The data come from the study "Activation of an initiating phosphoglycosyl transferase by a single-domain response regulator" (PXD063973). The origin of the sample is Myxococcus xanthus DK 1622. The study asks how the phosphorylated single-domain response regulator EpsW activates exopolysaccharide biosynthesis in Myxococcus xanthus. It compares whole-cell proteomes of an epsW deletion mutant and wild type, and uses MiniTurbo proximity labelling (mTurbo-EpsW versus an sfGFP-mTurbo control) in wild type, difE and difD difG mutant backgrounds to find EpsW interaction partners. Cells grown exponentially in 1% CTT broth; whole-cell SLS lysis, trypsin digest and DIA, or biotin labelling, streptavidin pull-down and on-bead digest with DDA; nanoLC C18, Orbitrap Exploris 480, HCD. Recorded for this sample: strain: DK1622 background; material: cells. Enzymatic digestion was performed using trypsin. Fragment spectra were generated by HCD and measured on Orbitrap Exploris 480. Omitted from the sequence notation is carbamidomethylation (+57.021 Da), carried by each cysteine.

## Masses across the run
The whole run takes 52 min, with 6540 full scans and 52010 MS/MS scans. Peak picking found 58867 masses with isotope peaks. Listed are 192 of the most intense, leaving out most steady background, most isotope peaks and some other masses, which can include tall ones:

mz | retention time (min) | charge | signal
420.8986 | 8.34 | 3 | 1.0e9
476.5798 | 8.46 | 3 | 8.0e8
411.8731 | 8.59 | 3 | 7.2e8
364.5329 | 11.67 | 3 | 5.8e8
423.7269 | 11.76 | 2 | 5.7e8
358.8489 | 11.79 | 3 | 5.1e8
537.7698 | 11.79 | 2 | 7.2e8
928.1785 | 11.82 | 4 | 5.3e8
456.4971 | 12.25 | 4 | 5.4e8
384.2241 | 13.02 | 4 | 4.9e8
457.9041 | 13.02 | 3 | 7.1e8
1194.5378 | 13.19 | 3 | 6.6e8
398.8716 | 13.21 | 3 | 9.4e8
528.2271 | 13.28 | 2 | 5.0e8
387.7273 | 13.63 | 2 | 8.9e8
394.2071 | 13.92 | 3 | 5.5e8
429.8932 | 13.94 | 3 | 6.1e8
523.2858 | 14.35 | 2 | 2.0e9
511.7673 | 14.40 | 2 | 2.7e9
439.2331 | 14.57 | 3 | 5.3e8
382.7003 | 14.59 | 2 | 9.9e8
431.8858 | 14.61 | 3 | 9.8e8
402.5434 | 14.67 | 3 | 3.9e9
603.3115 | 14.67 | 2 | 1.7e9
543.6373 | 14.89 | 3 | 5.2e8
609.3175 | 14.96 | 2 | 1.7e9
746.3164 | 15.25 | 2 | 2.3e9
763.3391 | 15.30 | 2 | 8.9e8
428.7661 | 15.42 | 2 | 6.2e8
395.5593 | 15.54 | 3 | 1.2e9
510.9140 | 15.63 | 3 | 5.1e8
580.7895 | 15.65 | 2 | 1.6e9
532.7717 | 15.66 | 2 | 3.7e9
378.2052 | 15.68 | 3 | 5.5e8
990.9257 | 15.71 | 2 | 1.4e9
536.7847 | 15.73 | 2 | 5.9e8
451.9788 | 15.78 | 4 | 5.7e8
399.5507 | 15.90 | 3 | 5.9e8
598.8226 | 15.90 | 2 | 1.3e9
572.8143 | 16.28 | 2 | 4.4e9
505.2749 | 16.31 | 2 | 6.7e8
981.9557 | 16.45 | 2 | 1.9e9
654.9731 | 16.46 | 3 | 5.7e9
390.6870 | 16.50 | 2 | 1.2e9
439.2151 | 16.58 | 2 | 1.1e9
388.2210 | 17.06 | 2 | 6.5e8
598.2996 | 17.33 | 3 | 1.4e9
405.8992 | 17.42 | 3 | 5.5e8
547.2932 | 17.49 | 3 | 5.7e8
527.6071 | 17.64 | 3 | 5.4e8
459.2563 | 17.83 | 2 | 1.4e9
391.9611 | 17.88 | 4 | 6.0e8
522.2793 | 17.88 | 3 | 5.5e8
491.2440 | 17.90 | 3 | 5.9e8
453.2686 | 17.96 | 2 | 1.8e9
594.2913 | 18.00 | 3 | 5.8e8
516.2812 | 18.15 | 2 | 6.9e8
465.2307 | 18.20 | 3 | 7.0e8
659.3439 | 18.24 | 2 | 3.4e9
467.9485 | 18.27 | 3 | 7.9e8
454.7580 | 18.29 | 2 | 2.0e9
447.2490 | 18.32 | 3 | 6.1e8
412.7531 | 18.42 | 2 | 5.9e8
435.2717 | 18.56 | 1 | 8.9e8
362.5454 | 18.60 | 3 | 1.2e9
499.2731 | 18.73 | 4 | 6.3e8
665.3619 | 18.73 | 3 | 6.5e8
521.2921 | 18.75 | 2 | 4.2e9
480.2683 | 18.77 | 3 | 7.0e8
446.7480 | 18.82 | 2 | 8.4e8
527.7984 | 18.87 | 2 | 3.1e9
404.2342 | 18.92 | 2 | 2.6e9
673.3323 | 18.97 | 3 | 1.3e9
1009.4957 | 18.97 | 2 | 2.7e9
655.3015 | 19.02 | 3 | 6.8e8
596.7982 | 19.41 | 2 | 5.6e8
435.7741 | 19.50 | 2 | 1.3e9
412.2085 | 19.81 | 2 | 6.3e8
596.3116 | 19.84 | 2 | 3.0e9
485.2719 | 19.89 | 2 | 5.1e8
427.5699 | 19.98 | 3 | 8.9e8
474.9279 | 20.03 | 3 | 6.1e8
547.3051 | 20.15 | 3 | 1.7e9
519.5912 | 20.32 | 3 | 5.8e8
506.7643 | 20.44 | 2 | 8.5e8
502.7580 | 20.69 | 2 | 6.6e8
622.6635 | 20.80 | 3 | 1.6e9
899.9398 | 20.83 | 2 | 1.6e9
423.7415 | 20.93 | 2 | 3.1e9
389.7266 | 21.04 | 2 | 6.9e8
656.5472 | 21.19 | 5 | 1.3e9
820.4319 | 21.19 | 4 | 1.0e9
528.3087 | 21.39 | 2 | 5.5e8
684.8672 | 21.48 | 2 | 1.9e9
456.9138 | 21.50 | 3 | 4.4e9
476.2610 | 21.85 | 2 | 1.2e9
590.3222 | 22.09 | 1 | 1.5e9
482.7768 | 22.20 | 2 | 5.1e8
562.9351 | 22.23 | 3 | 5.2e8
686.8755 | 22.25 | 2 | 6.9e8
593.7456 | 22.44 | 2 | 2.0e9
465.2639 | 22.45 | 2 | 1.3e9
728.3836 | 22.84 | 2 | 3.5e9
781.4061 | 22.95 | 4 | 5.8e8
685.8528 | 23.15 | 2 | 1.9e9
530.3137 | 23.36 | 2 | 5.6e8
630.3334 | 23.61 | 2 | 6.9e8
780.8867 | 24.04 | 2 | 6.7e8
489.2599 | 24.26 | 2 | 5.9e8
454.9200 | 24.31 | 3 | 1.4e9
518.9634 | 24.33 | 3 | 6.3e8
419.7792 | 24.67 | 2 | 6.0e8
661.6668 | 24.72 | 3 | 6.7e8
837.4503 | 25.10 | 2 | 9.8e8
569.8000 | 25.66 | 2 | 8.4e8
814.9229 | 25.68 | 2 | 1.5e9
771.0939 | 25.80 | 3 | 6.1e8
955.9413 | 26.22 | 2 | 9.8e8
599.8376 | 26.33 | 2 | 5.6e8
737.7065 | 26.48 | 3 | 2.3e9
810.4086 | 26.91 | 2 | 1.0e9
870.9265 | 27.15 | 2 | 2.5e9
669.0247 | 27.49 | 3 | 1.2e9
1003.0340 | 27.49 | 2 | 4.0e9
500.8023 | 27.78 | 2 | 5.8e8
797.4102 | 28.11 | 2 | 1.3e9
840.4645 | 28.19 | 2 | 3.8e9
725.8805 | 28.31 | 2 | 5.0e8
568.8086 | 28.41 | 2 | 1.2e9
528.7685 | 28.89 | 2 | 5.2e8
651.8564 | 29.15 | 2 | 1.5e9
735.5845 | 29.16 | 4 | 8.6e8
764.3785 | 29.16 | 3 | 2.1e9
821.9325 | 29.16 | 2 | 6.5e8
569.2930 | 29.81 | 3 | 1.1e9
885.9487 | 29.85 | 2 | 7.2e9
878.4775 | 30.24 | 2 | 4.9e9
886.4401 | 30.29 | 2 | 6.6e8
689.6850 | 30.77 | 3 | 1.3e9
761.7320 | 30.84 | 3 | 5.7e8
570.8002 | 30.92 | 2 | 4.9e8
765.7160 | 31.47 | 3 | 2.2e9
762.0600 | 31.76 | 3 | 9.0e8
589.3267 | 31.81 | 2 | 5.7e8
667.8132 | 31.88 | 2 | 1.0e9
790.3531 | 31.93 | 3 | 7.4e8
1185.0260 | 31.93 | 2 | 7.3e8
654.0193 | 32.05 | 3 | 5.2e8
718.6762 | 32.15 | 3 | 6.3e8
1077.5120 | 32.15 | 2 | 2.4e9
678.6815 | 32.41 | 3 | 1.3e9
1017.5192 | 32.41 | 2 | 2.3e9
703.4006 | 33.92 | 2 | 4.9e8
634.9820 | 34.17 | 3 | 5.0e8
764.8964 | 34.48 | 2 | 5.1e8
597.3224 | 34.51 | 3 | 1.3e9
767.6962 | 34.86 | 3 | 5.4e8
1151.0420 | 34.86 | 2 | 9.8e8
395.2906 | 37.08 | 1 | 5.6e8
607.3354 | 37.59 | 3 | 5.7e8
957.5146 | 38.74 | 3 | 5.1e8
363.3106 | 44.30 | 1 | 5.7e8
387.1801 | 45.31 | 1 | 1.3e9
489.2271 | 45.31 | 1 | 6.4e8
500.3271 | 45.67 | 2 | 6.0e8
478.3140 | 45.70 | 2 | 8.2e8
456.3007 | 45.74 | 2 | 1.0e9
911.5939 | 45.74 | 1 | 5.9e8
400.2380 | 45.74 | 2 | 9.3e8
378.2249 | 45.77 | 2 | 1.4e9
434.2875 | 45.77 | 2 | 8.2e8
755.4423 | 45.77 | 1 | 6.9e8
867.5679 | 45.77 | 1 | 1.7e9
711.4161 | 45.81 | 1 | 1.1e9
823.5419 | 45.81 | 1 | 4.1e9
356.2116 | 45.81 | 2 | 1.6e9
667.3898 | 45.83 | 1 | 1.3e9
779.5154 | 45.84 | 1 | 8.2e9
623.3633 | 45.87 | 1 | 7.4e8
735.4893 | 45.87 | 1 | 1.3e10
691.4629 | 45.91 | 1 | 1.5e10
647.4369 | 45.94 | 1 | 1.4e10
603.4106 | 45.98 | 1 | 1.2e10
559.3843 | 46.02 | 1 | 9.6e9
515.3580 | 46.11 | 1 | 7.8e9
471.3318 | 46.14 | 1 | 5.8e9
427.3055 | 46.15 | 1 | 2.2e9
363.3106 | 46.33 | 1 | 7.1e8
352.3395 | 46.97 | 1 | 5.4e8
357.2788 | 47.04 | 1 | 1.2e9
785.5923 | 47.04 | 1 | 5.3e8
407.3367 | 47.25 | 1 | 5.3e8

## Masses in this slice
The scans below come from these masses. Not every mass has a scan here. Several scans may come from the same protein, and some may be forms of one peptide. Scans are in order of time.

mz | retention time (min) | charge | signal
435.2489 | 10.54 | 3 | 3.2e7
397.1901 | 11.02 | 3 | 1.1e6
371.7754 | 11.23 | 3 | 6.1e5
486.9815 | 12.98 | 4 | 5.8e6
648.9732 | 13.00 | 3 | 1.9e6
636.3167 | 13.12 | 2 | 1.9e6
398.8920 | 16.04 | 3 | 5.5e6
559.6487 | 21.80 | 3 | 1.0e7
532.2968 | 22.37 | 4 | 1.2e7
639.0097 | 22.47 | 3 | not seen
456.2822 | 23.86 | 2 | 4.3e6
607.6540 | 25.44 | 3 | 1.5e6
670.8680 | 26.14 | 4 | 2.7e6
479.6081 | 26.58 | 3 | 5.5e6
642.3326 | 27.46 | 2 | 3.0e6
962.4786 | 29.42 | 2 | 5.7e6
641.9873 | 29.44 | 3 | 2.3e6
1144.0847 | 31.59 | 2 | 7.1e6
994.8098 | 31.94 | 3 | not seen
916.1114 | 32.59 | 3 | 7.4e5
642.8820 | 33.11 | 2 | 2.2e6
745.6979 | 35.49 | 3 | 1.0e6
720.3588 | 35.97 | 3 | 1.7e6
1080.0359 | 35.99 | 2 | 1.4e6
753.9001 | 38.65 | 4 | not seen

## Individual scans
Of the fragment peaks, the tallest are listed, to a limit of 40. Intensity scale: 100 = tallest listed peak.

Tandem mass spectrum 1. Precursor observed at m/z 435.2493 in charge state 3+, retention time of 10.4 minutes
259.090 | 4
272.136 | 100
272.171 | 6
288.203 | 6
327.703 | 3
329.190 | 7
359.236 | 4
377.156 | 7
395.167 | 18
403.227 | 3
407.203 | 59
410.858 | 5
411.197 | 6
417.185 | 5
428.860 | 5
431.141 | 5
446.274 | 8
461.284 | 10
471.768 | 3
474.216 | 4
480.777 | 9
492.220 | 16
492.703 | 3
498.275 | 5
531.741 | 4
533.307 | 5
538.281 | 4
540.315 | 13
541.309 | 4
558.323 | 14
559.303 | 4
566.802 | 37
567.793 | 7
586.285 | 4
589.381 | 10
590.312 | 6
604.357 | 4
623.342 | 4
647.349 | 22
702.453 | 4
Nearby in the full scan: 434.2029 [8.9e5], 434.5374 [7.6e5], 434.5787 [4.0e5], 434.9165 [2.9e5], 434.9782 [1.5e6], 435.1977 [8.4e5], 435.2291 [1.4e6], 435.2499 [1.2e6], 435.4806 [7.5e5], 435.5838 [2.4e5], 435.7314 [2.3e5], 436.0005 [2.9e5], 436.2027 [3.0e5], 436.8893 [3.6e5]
Likeliest peptide: none found

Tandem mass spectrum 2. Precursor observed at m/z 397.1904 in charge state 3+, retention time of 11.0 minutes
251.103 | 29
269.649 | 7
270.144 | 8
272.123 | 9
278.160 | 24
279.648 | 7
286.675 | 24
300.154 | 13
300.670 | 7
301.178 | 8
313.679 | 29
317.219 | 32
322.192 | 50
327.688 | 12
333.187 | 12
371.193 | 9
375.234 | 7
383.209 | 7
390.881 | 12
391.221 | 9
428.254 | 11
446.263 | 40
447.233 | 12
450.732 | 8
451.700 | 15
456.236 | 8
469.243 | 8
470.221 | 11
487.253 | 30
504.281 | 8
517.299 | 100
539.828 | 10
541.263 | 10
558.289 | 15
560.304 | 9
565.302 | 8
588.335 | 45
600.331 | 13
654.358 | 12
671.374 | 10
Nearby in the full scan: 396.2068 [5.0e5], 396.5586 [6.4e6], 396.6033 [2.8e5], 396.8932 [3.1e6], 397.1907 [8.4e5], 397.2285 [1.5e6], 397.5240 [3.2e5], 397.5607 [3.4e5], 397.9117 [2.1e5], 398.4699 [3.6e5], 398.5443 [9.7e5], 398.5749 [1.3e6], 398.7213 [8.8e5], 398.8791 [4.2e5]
Likeliest peptide: DYEQHAISAR
Confidence: confident, 98%
Runners-up: -
Interpreted peaks:
ion	m/z
a2	251.103
y6^2+	327.688
y3	333.187
y7-17^2+	383.209
y4-18	428.254
y4	446.263
y8-18^2+	447.233
y8^2+	456.236
y5	517.299
y6	654.358

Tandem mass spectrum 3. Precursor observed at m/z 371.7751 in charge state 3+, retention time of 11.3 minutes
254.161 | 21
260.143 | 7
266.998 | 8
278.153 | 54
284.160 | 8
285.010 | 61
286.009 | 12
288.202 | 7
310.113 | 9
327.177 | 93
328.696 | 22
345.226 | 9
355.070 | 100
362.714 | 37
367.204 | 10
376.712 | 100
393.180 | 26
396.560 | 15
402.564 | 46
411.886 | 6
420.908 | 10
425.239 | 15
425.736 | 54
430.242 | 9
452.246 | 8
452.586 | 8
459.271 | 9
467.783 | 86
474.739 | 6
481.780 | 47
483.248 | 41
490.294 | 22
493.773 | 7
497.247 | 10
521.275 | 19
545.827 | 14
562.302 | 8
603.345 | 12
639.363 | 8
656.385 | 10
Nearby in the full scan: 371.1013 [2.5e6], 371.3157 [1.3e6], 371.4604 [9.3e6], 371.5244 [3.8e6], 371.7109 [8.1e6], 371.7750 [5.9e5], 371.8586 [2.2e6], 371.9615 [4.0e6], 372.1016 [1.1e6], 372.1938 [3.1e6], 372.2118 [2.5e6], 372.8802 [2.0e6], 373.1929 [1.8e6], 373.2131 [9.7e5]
Likeliest peptide: unassigned

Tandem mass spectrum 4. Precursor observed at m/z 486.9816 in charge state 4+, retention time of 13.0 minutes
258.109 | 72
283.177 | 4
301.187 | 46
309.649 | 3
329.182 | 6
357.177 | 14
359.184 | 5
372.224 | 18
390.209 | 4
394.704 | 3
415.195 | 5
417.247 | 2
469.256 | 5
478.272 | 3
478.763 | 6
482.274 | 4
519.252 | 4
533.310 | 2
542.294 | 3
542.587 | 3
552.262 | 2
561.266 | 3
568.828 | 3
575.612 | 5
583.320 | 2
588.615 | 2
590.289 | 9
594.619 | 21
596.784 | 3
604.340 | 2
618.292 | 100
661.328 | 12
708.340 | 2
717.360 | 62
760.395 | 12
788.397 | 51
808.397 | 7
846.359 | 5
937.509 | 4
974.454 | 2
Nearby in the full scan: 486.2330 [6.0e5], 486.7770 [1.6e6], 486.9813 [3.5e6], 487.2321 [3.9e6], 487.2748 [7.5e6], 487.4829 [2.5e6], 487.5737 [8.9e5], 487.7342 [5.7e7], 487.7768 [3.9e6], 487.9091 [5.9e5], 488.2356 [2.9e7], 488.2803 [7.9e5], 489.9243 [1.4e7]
Likeliest peptide: YGVSREDSDKFAAESQR
Confidence: confident, 99%
Runners-up: -
Interpreted peaks:
ion	m/z
y3	390.209
y4	519.252
y14^3+	542.587
y10-17^2+	561.266
y15^3+	575.612
y5	590.289
y16^3+	594.619
y11-18^2+	618.292
y6	661.328
y7	808.397
Probable co-eluting peptide: DAAVMDAPGK/2 at m/z 487.73, with b3 258.109, y3 301.187, b4 357.177, y4 372.224, y7 717.360, y8 788.397

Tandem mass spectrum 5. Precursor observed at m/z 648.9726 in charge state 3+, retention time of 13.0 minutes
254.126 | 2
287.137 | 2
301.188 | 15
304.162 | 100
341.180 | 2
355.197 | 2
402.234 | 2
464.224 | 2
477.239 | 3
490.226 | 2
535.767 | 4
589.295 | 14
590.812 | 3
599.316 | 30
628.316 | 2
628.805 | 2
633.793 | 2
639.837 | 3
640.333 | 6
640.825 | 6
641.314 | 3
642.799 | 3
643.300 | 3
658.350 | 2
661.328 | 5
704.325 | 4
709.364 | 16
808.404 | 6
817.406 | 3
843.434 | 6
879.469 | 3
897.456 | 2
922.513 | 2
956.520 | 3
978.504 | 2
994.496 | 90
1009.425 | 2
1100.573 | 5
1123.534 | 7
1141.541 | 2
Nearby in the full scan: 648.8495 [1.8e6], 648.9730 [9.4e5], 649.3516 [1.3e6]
Likeliest peptide: YGVSREDSDKFAAESQR
Confidence: tentative, 60%
Runners-up: -
Interpreted peaks:
ion	m/z
y5-17^2+	287.137
b11-18^2+	633.793
b11^2+	642.799
precursor-17^3+	643.300
y6	661.328
y7	808.404
b9	1009.425

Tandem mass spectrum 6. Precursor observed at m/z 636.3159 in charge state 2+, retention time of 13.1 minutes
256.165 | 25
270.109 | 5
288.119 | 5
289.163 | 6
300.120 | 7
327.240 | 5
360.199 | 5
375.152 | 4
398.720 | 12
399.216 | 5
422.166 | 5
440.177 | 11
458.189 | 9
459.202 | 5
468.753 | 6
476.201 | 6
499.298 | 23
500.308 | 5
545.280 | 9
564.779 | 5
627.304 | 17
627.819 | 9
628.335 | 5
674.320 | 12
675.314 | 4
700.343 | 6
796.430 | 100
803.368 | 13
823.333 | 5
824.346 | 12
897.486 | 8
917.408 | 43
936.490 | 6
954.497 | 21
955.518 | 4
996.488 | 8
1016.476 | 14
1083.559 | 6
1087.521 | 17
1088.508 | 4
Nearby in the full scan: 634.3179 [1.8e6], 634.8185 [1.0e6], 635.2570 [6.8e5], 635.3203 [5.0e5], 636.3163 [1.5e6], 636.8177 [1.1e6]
Likeliest peptide: STEGTPAEPLNR
Confidence: confident, 99%
Runners-up: -
Interpreted peaks:
ion	m/z
internal-TEG-18	270.109
internal-TEG	288.119
y2	289.163
b3-18	300.120
b4	375.152
y7^2+	398.720
b5-18	458.189
y9-18^2+	468.753
b5	476.201
y4	499.298
precursor-18^2+	627.304
y5	628.335
y7	796.430
y8	897.486
y9-18	936.490
y9	954.497
y10	1083.559

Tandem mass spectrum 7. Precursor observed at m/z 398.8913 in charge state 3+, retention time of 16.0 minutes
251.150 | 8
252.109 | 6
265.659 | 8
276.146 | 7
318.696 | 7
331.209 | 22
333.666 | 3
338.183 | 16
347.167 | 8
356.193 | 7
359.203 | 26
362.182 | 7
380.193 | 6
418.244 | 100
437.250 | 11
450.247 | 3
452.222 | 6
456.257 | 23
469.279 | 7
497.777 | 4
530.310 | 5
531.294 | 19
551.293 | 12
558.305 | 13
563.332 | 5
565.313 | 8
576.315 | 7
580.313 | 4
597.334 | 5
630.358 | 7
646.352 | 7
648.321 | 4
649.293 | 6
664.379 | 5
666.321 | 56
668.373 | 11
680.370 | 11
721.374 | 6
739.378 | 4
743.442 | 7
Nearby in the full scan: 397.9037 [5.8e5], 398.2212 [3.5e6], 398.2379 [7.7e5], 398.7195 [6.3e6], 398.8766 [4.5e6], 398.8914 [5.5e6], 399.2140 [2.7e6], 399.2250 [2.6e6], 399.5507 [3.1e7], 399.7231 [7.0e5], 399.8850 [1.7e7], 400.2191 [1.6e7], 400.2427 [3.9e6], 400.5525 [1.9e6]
Likeliest peptide: TVNHLVLADGR
Confidence: fairly confident, 90%
Runners-up: -
Interpreted peaks:
ion	m/z
y3	347.167
b4	452.222
y9^2+	497.777
y5	531.294
b5	565.313
y6	630.358
b6	664.379
y7	743.442
Probable co-eluting peptide: HVTVNDLSVGR/3 at m/z 399.55, with y3 331.209, b3 338.183, y4 418.244, b4 437.250, b5 551.293, y6 646.352, b6 666.321

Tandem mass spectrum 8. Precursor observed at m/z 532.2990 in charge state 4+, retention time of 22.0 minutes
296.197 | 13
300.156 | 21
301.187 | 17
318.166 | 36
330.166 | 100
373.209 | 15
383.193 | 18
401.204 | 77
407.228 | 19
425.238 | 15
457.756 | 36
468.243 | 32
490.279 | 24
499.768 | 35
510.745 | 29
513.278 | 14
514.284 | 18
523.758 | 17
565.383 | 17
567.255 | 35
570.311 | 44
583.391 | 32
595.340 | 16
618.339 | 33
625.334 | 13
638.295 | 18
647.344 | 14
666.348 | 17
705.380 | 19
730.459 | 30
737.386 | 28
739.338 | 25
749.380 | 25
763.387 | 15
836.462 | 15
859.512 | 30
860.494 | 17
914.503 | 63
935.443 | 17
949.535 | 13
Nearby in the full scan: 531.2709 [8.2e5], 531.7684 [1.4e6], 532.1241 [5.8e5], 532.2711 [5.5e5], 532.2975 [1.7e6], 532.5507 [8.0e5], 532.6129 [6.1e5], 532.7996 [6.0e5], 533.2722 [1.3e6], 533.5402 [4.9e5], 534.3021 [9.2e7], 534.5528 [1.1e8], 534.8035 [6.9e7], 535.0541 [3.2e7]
Likeliest peptide: RVIITFEQPQPGLSEAGKR
Confidence: fairly confident, 90%
Runners-up: -
Interpreted peaks:
ion	m/z
internal-LSE	330.166
internal-LSEA	401.204
y9^2+	457.756
b5-18	565.383
y11^2+	570.311
b5	583.391
y12-18^2+	625.334
y6	647.344
b6	730.459
y14-18^2+	763.387
y9	914.503

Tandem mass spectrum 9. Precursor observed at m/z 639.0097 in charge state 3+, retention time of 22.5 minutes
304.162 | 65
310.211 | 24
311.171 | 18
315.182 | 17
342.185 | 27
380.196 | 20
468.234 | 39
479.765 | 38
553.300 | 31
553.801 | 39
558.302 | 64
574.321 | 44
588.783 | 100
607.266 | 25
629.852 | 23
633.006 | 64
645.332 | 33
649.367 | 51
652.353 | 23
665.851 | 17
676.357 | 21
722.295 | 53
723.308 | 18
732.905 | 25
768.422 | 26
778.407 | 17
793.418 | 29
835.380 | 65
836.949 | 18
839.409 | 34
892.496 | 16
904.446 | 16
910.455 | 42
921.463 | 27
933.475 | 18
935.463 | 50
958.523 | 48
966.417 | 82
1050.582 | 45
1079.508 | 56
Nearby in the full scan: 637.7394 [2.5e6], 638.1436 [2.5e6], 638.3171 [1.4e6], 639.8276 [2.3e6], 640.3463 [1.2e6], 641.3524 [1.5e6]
Likeliest peptide: ELHALTQVLAGHGANVER
Confidence: confident, 99%
Runners-up: -
Interpreted peaks:
ion	m/z
y2	304.162
b3	380.196
y11-17^2+	553.300
y11-17^2+ iso1	553.801
y16^3+	558.302
precursor-18^3+	633.006
y6	645.332
y13^2+	676.357
y14^2+	732.905
y15^2+	768.422
b7	793.418
y16^2+	836.949
y8	839.409
b8	892.496
y9	910.455
Probable co-eluting peptide: VPLMIDSTDER/2 at m/z 638.32, with b3 310.211, y5 607.266, y6 722.295, y7 835.380, y8 966.417, y9 1079.508

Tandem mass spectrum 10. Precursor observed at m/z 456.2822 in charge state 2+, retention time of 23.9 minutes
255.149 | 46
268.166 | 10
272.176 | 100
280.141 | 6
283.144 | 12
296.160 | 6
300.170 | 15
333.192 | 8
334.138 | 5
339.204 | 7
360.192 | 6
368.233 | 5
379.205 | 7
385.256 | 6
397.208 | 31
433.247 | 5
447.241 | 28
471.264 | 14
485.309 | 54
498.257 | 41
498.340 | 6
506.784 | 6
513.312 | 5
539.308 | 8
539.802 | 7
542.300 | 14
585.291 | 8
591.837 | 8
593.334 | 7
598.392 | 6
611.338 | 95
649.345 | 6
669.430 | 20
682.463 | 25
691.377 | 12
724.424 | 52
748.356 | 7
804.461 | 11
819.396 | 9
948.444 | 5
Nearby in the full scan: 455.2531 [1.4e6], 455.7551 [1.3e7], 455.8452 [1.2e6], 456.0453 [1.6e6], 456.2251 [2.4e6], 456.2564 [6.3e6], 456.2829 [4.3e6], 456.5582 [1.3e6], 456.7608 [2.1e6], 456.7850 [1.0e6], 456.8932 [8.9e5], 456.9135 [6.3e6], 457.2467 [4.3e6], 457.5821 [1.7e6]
Likeliest peptide: ELALPAVAK
Confidence: fairly confident, 90%
Runners-up: -
Interpreted peaks:
ion	m/z
b3-18	296.160
y5	485.309
y6	598.392
y7	669.430
Probable co-eluting peptide: WIITYSK/2 at m/z 455.76, with b2 300.170, y3 397.208, y4 498.257, y5 611.338, y6 724.424

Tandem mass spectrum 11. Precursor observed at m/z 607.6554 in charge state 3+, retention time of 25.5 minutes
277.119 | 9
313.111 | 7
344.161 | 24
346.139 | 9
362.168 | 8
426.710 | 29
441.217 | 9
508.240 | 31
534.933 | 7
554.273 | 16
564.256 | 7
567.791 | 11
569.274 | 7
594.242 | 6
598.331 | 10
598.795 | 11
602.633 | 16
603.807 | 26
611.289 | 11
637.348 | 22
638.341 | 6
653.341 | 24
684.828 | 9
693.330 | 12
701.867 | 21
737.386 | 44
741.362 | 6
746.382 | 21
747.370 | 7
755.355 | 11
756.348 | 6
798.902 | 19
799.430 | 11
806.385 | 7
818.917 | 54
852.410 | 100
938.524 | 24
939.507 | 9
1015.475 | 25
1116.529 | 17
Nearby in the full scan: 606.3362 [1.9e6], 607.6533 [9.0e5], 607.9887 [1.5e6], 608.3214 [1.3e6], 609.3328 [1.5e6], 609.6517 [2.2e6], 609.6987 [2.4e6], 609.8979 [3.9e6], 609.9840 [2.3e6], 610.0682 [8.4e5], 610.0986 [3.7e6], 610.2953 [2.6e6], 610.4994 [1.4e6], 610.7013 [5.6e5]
Likeliest peptide: ALYAEGQLISDVETRR
Confidence: fairly confident, 90%
Runners-up: -
Interpreted peaks:
ion	m/z
y11^2+	637.348
y12^2+	701.867
y13^2+	737.386
y14^2+	818.917

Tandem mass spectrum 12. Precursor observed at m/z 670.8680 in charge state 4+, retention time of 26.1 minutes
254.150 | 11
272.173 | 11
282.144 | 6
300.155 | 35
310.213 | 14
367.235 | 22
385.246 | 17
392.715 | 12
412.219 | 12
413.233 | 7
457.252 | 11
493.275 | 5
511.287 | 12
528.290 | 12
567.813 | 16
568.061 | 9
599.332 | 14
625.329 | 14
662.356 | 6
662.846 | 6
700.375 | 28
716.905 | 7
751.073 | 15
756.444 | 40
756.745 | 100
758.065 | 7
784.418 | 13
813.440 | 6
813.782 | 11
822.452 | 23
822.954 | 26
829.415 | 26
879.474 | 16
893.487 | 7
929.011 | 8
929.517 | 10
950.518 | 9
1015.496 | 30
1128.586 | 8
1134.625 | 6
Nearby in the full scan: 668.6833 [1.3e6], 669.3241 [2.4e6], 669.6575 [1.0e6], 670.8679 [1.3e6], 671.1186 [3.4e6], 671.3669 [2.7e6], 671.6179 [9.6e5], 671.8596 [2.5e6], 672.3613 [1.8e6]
Likeliest peptide: ELGIPADKVNPNGGAIALGHPLGVSGAR
Confidence: fairly confident, 90%
Runners-up: -
Interpreted peaks:
ion	m/z
b3-18	282.144
b3	300.155
internal-PLGV	367.235
a4	385.246
internal-PADK	412.219
b4	413.233
internal-PADKV	511.287
y6-18	528.290
b11^2+	567.813
internal-PADKVN	625.329
y16^2+	716.905
y8	756.444
y24^3+	756.745
y26^3+	813.440
y26^3+ iso1	813.782
y18^2+	822.452
y18^2+ iso1	822.954
y19^2+	879.474
y9	893.487
y20^2+	929.011
y20^2+ iso1	929.517
y10	950.518
b11	1134.625
Probable co-eluting peptide: LTLWETAAGQPR/2 at m/z 671.86, with y2 272.173, y4 457.252, y7 700.375, y8 829.415, y9 1015.496, y10 1128.586

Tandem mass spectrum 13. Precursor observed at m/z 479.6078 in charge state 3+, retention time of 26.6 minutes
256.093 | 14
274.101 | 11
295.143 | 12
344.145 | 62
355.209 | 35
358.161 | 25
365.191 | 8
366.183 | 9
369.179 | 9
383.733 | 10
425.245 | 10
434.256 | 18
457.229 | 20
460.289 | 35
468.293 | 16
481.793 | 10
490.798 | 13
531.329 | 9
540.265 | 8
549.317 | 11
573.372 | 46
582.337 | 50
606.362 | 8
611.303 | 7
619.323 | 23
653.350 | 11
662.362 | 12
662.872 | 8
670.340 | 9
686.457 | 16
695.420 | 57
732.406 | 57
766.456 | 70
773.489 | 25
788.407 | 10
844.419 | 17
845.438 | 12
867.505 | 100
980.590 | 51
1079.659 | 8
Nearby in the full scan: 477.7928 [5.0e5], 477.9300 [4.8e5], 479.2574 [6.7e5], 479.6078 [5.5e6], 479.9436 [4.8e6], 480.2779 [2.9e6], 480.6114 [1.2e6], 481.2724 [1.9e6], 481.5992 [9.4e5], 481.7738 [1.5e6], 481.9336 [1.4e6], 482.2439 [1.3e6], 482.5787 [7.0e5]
Likeliest peptide: IDEVLTALNLHAK
Confidence: confident, 99%
Runners-up: -
Interpreted peaks:
ion	m/z
internal-DEV	344.145
y3	355.209
b3	358.161
internal-NLH	365.191
y7^2+	383.733
y8^2+	434.256
b4	457.229
y4	468.293
y9-18^2+	481.793
y9^2+	490.798
y10-18^2+	531.329
y5	582.337
b6-18	653.350
y12^2+	662.362
y6	695.420
y7	766.456
y8	867.505
y9	980.590
y10	1079.659

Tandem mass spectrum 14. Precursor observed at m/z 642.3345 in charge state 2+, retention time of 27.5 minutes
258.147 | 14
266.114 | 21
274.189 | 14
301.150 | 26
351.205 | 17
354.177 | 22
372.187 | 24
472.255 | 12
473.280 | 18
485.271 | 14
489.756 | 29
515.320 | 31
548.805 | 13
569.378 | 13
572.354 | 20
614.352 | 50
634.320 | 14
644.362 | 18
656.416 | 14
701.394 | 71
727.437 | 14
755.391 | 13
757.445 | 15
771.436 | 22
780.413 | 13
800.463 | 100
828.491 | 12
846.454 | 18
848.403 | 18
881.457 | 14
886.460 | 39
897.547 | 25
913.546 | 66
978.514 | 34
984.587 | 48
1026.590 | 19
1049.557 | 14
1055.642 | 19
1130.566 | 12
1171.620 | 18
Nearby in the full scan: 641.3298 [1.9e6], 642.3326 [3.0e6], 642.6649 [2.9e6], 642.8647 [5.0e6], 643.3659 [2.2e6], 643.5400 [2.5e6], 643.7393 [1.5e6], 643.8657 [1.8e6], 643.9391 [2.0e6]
Likeliest peptide: EGPLDDSPLALR at M+1
Confidence: fairly confident, 90%
Runners-up: -
Interpreted peaks:
ion	m/z
b3-18	266.114
y10^2+	548.805
y5	569.378
y6	656.416
y7	771.436
y8	886.460

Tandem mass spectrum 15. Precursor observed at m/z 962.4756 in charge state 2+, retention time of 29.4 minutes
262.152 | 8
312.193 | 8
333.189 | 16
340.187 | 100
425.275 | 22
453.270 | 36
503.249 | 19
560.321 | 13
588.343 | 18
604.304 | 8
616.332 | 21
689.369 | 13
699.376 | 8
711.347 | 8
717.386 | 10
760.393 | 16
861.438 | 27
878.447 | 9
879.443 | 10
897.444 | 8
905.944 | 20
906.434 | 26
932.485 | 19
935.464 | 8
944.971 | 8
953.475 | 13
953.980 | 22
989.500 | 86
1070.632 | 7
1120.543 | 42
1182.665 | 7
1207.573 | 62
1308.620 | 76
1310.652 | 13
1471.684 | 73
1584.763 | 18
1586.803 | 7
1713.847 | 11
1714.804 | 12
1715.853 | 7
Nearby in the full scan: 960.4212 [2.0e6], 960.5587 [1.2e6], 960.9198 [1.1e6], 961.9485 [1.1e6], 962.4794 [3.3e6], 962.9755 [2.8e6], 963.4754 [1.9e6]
Likeliest peptide: LPEIYTSMGATAENIASR
Confidence: confident, 99%
Runners-up: -
Interpreted peaks:
ion	m/z
y2	262.152
a3	312.193
y3	333.189
b3	340.187
a4	425.275
b4	453.270
internal-PEIY	503.249
y5	560.321
a5	588.343
b5	616.332
y6	689.369
b6-18	699.376
b6	717.386
y7	760.393
y8	861.438
y17^2+	905.944
y9	932.485
b8	935.464
precursor-18^2+	953.475
precursor-17^2+	953.980
y10	989.500
y11	1120.543
y12	1207.573
y13	1308.620
y14	1471.684
y15	1584.763

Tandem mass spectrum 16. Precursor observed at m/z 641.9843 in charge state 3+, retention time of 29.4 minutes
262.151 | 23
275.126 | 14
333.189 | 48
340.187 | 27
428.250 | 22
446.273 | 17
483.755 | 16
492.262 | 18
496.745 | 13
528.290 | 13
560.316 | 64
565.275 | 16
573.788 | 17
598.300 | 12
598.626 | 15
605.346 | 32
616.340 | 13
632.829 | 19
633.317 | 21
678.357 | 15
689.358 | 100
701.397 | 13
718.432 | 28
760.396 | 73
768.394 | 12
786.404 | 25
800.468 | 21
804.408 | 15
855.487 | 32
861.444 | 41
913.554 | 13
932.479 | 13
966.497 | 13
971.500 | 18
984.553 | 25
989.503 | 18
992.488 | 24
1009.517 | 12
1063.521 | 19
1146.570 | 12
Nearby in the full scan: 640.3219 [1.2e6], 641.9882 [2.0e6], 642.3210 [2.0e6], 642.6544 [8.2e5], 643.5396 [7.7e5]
The same neutral mass as scan 15, at another charge and at about the same time. The peaks in common include that scan's y2, y3, y5, y6, y7, y8, y9 and y10.
Likeliest peptide: LPEIYTSMGATAENIASR
Confidence: confident, 99%
Runners-up: -
Interpreted peaks:
ion	m/z
y2	262.151
y3	333.189
b3	340.187
y4	446.273
y5	560.316
b5	616.340
y6	689.358
y7	760.396
b7-18	786.404
b7	804.408
y8	861.444
y9	932.479
y10-18	971.500
y10	989.503
b10	1063.521

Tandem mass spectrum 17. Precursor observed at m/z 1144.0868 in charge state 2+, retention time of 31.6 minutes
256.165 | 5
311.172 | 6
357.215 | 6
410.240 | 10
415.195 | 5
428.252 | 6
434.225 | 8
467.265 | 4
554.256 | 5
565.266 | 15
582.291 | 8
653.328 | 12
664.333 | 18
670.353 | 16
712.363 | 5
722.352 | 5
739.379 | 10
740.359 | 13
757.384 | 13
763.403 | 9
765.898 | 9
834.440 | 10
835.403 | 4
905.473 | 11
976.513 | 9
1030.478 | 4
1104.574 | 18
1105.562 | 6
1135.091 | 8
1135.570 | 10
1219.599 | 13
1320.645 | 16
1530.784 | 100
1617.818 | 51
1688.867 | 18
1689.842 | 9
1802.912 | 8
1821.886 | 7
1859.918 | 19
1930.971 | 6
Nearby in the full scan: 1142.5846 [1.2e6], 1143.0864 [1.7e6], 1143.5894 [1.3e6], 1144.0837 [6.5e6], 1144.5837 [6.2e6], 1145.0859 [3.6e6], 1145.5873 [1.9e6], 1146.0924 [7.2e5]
Likeliest peptide: GVVTAGNASPLTDGAAAAVVMSEAK
Confidence: confident, 99%
Runners-up: -
Interpreted peaks:
ion	m/z
b3	256.165
b4	357.215
b5-18	410.240
b5	428.252
y4	434.225
b6-18	467.265
y5	565.266
b7-17	582.291
b8-17	653.328
y6	664.333
b8	670.353
b9-18	739.379
b9-17	740.359
b9	757.384
y7	763.403
y16^2+	765.898
y8	834.440
y9	905.473
y10	976.513
y12	1104.574
precursor-17^2+	1135.570
y13	1219.599
y14	1320.645
y16	1530.784
y17	1617.818
y18	1688.867
y19	1802.912
y20	1859.918
y21	1930.971

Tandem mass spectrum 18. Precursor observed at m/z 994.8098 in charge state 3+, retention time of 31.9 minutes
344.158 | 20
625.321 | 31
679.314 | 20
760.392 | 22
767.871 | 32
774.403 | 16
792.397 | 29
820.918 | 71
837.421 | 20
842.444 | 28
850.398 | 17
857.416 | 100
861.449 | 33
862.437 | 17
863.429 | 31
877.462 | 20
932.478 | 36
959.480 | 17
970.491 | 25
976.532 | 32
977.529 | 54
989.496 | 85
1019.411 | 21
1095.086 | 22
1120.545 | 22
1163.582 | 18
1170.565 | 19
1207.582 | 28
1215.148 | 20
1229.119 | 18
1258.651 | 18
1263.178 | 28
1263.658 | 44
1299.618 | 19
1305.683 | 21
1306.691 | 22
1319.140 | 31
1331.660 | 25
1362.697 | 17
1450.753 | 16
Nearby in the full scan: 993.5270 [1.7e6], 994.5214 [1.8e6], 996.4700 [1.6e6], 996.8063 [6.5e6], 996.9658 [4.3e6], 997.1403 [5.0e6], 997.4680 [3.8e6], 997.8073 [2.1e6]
Likeliest peptide: ASANPEAMERLPEIYTSMGATAENIASR at M+2
Confidence: fairly confident, 90%
Runners-up: -
Interpreted peaks:
ion	m/z
b4	344.158
y7	760.392
y16^2+	857.416
y8	861.449
y9	932.478
y10	989.496
y11	1120.545
b11	1170.565
y12	1207.582
y24^2+	1319.140

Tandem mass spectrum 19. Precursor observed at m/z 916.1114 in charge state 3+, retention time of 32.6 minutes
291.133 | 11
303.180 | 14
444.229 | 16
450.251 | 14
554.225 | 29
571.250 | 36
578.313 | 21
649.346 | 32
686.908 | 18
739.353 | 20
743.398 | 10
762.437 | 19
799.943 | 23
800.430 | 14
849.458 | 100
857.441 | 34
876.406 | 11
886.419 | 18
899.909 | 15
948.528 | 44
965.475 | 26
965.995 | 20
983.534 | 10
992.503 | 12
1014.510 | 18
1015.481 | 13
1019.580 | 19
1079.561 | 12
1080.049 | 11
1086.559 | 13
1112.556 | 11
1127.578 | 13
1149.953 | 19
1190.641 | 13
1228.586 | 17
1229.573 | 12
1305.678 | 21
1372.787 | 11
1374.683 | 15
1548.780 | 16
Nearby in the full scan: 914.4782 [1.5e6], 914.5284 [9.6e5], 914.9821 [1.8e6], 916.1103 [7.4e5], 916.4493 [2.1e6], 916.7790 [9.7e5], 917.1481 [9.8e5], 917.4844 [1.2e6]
Likeliest peptide: QAGDQAPAFQLADQDGNAVSLAQFAGR
Confidence: fairly confident, 90%
Runners-up: -
Interpreted peaks:
ion	m/z
y3	303.180
internal-PAFQ	444.229
y4	450.251
b6-17	554.225
b6	571.250
y5	578.313
y6	649.346
b8	739.353
y7	762.437
y8	849.458
b9	886.419
y9	948.528
y10	1019.580
y21-18^2+	1079.561
y21-17^2+	1080.049
b11	1127.578
y12	1190.641
y13	1305.678
y15	1548.780

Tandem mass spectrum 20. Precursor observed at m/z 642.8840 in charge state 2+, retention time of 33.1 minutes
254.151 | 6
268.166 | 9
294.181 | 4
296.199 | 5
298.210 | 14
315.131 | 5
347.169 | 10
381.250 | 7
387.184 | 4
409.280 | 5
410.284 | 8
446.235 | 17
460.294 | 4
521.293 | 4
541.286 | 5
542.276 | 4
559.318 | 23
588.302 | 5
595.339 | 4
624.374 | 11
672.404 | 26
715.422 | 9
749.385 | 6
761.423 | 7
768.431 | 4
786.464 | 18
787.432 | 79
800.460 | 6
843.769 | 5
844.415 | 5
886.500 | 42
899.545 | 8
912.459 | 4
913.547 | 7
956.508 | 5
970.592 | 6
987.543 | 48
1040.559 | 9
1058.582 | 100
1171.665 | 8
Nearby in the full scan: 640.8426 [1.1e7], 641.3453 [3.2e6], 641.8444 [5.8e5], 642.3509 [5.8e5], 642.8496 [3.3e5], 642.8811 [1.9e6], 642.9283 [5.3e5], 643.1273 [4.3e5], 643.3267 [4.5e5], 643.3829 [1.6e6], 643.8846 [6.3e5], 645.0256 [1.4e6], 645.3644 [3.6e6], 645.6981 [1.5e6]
Likeliest peptide: LLATVDLLVDGR
Confidence: fairly confident, 90%
Runners-up: -
Interpreted peaks:
ion	m/z
b3	298.210
y3	347.169
b4-18	381.250
internal-ATVD	387.184
y4	446.235
y5	559.318
b6-18	595.339
y6	672.404
y7	787.432
y8	886.500
y9	987.543
y10-18	1040.559
y10	1058.582
y11	1171.665

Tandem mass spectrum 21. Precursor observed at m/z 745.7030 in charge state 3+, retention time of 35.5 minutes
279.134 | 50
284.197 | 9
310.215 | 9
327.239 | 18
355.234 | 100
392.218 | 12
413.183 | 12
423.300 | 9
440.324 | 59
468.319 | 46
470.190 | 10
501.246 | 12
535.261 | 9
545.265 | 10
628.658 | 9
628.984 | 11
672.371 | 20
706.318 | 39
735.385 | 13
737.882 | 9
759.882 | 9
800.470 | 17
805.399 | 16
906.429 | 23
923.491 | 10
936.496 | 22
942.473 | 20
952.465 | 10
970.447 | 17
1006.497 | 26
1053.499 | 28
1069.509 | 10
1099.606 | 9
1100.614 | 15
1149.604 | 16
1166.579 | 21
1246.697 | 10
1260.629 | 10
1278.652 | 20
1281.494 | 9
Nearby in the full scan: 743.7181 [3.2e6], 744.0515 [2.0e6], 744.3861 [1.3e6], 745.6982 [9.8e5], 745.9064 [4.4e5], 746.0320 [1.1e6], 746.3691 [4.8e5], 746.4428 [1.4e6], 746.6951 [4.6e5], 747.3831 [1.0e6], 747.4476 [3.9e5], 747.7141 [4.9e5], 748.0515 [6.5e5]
Likeliest peptide: QMVAAPDEQVLFTVGDMEVR
Confidence: fairly confident, 90%
Runners-up: -
Interpreted peaks:
ion	m/z
b4-17	413.183
internal-PDEQ	470.190
b5	501.246
y6	706.318
y7	805.399
y8	906.429
b9	970.447
y9	1053.499
b10	1069.509
y10	1166.579

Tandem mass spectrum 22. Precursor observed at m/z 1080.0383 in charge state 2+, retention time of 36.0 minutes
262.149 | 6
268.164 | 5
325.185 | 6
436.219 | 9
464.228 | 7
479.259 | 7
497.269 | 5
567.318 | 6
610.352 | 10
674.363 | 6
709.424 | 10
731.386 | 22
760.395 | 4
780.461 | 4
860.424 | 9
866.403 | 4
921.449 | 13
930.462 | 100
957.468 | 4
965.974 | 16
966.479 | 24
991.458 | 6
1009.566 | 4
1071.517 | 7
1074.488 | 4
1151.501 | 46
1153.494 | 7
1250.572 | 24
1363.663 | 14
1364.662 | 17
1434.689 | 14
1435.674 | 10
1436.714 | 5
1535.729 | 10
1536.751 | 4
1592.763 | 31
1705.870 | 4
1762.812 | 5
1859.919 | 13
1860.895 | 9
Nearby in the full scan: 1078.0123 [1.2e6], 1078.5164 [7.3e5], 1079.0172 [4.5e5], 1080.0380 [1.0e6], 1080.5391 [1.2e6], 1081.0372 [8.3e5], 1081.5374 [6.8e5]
Likeliest peptide: EVAPGLGTALVCMEGPIMASR
Confidence: confident, 99%
Runners-up: -
Interpreted peaks:
ion	m/z
y2	262.149
internal-VAP	268.164
internal-VAPG	325.185
b5-18	436.219
y4	464.228
internal-PGLGTA	497.269
b6	567.318
y6	674.363
y7	731.386
y8	860.424
y18-18^2+	921.449
y18^2+	930.462
y19-17^2+	957.468
y19^2+	965.974
y19^2+ iso1	966.479
y9	991.458
precursor-17^2+	1071.517
y10	1151.501
y11	1250.572
y12	1363.663
y12 iso1	1364.662
y13	1434.689
y14	1535.729
y15	1592.763
y16	1705.870
y18	1859.919

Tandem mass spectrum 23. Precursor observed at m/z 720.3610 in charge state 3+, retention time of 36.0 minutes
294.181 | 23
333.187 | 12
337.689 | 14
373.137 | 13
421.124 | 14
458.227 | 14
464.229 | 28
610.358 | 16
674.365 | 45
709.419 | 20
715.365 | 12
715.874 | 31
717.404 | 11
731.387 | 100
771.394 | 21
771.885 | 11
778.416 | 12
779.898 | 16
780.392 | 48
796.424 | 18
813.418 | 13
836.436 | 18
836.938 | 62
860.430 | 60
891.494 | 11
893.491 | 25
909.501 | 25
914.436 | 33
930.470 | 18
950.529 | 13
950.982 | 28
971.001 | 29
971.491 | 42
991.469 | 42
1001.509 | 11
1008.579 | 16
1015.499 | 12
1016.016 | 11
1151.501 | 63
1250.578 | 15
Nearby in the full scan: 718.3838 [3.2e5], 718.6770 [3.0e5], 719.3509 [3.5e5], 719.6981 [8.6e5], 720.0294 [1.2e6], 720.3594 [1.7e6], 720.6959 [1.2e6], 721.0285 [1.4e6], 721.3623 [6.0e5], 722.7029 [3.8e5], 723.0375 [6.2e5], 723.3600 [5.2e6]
Same neutral mass as scan 22, at another charge and at about the same time. Shared peaks include that scan's y4, y6, y7, y8, y9, y10, y11 and y18^2+.
Likeliest peptide: EVAPGLGTALVCMEGPIMASR
Confidence: confident, 99%
Runners-up: -
Interpreted peaks:
ion	m/z
y3	333.187
y6^2+	337.689
internal-CME	421.124
y4	464.229
y6	674.365
y7	731.387
b9-18	778.416
b9	796.424
y8	860.430
b10-18	891.494
b10	909.501
y18^2+	930.470
y9	991.469
b11	1008.579
y20^2+	1015.499
y10	1151.501
y11	1250.578

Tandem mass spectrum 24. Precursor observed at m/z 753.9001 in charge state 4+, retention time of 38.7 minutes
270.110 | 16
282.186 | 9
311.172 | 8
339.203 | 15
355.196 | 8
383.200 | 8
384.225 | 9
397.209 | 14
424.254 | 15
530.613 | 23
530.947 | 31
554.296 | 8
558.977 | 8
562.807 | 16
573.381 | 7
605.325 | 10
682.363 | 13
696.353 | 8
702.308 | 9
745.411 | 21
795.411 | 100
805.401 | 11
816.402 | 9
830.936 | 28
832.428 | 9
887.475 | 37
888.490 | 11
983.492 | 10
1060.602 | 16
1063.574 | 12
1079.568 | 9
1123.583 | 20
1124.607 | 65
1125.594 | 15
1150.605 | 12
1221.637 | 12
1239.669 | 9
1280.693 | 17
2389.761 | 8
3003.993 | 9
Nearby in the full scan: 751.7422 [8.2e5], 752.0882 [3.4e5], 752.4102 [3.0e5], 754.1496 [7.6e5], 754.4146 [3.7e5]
Likeliest peptide: AAPAIDPYTGPAILAPEAAGVLFHEAVGHR at M+1
Confidence: fairly confident, 90%
Runners-up: -
Interpreted peaks:
ion	m/z
b4	311.172
internal-GPAI	339.203
internal-PAID	397.209
b5	424.254
y15^3+	530.613
y15^3+ iso1	530.947
y16^3+	554.296
y13^2+	682.363
y15^2+	795.411
y7	805.401
y16^2+	830.936
y17^2+	887.475
y11	1221.637

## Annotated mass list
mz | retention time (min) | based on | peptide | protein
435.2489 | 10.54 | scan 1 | unknown | -
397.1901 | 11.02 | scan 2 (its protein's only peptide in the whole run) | DYEQHAISAR | TldD/PmbA family protein (Q1D8W6) (rests on one peptide)
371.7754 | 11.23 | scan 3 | unknown | -
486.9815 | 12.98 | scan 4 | YGVSREDSDKFAAESQR | acetyl-CoA C-acyltransferase (Q1D234)
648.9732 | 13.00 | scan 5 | YGVSREDSDKFAAESQR (uncertain) | acetyl-CoA C-acyltransferase (Q1D234), if the peptide is right
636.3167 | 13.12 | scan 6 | STEGTPAEPLNR | agmN
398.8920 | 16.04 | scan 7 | TVNHLVLADGR | Aromatic amino acid hydroxylase, biopterin-dependent (Q1D242)
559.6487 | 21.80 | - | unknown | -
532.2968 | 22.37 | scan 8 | RVIITFEQPQPGLSEAGKR | ABC transporter, ATP-binding protein (Q1DEV0)
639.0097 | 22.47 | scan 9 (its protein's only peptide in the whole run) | ELHALTQVLAGHGANVER | serB (rests on one peptide)
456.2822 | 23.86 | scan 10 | ELALPAVAK | Aromatic amino acid hydroxylase, biopterin-dependent (Q1D242)
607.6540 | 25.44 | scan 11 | ALYAEGQLISDVETRR | ABC transporter, ATP-binding protein (Q1DEV0)
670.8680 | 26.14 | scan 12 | ELGIPADKVNPNGGAIALGHPLGVSGAR | acetyl-CoA C-acyltransferase (Q1D234)
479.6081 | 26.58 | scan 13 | IDEVLTALNLHAK | ABC transporter, ATP-binding protein (Q1DEV0)
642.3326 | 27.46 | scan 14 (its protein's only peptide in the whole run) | EGPLDDSPLALR at M+1 | TldD/PmbA family protein (Q1D8W6) (rests on one peptide)
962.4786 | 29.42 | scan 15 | LPEIYTSMGATAENIASR | acetyl-CoA C-acyltransferase (Q1D234)
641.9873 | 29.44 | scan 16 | LPEIYTSMGATAENIASR | acetyl-CoA C-acyltransferase (Q1D234)
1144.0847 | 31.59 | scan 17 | GVVTAGNASPLTDGAAAAVVMSEAK | acetyl-CoA C-acyltransferase (Q1D234)
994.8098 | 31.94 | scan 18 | ASANPEAMERLPEIYTSMGATAENIASR at M+2 | acetyl-CoA C-acyltransferase (Q1D234)
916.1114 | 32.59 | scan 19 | QAGDQAPAFQLADQDGNAVSLAQFAGR | thioredoxin-dependent peroxiredoxin (Q1CXY1)
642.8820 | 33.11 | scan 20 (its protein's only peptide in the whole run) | LLATVDLLVDGR | Radical SAM domain protein (Q1D8B1) (rests on one peptide)
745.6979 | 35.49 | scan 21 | QMVAAPDEQVLFTVGDMEVR | agmN
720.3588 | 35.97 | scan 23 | EVAPGLGTALVCMEGPIMASR | Aromatic amino acid hydroxylase, biopterin-dependent (Q1D242)
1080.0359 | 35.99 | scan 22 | EVAPGLGTALVCMEGPIMASR | Aromatic amino acid hydroxylase, biopterin-dependent (Q1D242)
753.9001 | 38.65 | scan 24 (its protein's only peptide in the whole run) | AAPAIDPYTGPAILAPEAAGVLFHEAVGHR at M+1 | TldD/PmbA family protein (Q1D8W6) (rests on one peptide)

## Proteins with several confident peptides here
- Scans 2, 14 and 24: 3 peptides of TldD/PmbA family protein (MXAN_2690, Q1D8W6). These scans cover residues 80-89, 139-150 and 310-339 of its 591 residues.
- Scans 4, 12, 15, 16, 17 and 18: 5 peptides of acetyl-CoA C-acyltransferase (MXAN_5135, Q1D234). These scans cover residues 141-185, 245-269 and 335-362 of its 399 residues. Scan 5 may belong here too.
- Scans 6 and 21: 2 peptides of Hypothetical adventurous gliding motility protein AgmN (agmN, Q1DBP8). These scans cover residues 129-148 and 489-500 of its 513 residues.
- Scans 7, 10, 22 and 23: 3 peptides of Aromatic amino acid hydroxylase, biopterin-dependent (MXAN_5127, Q1D242). These scans cover residues 313-323, 338-358 and 418-426 of its 525 residues.
- Scans 8, 11 and 13: 3 peptides of ABC transporter, ATP-binding protein (MXAN_0554, Q1DEV0). These scans cover residues 115-127, 229-247 and 276-291 of its 310 residues.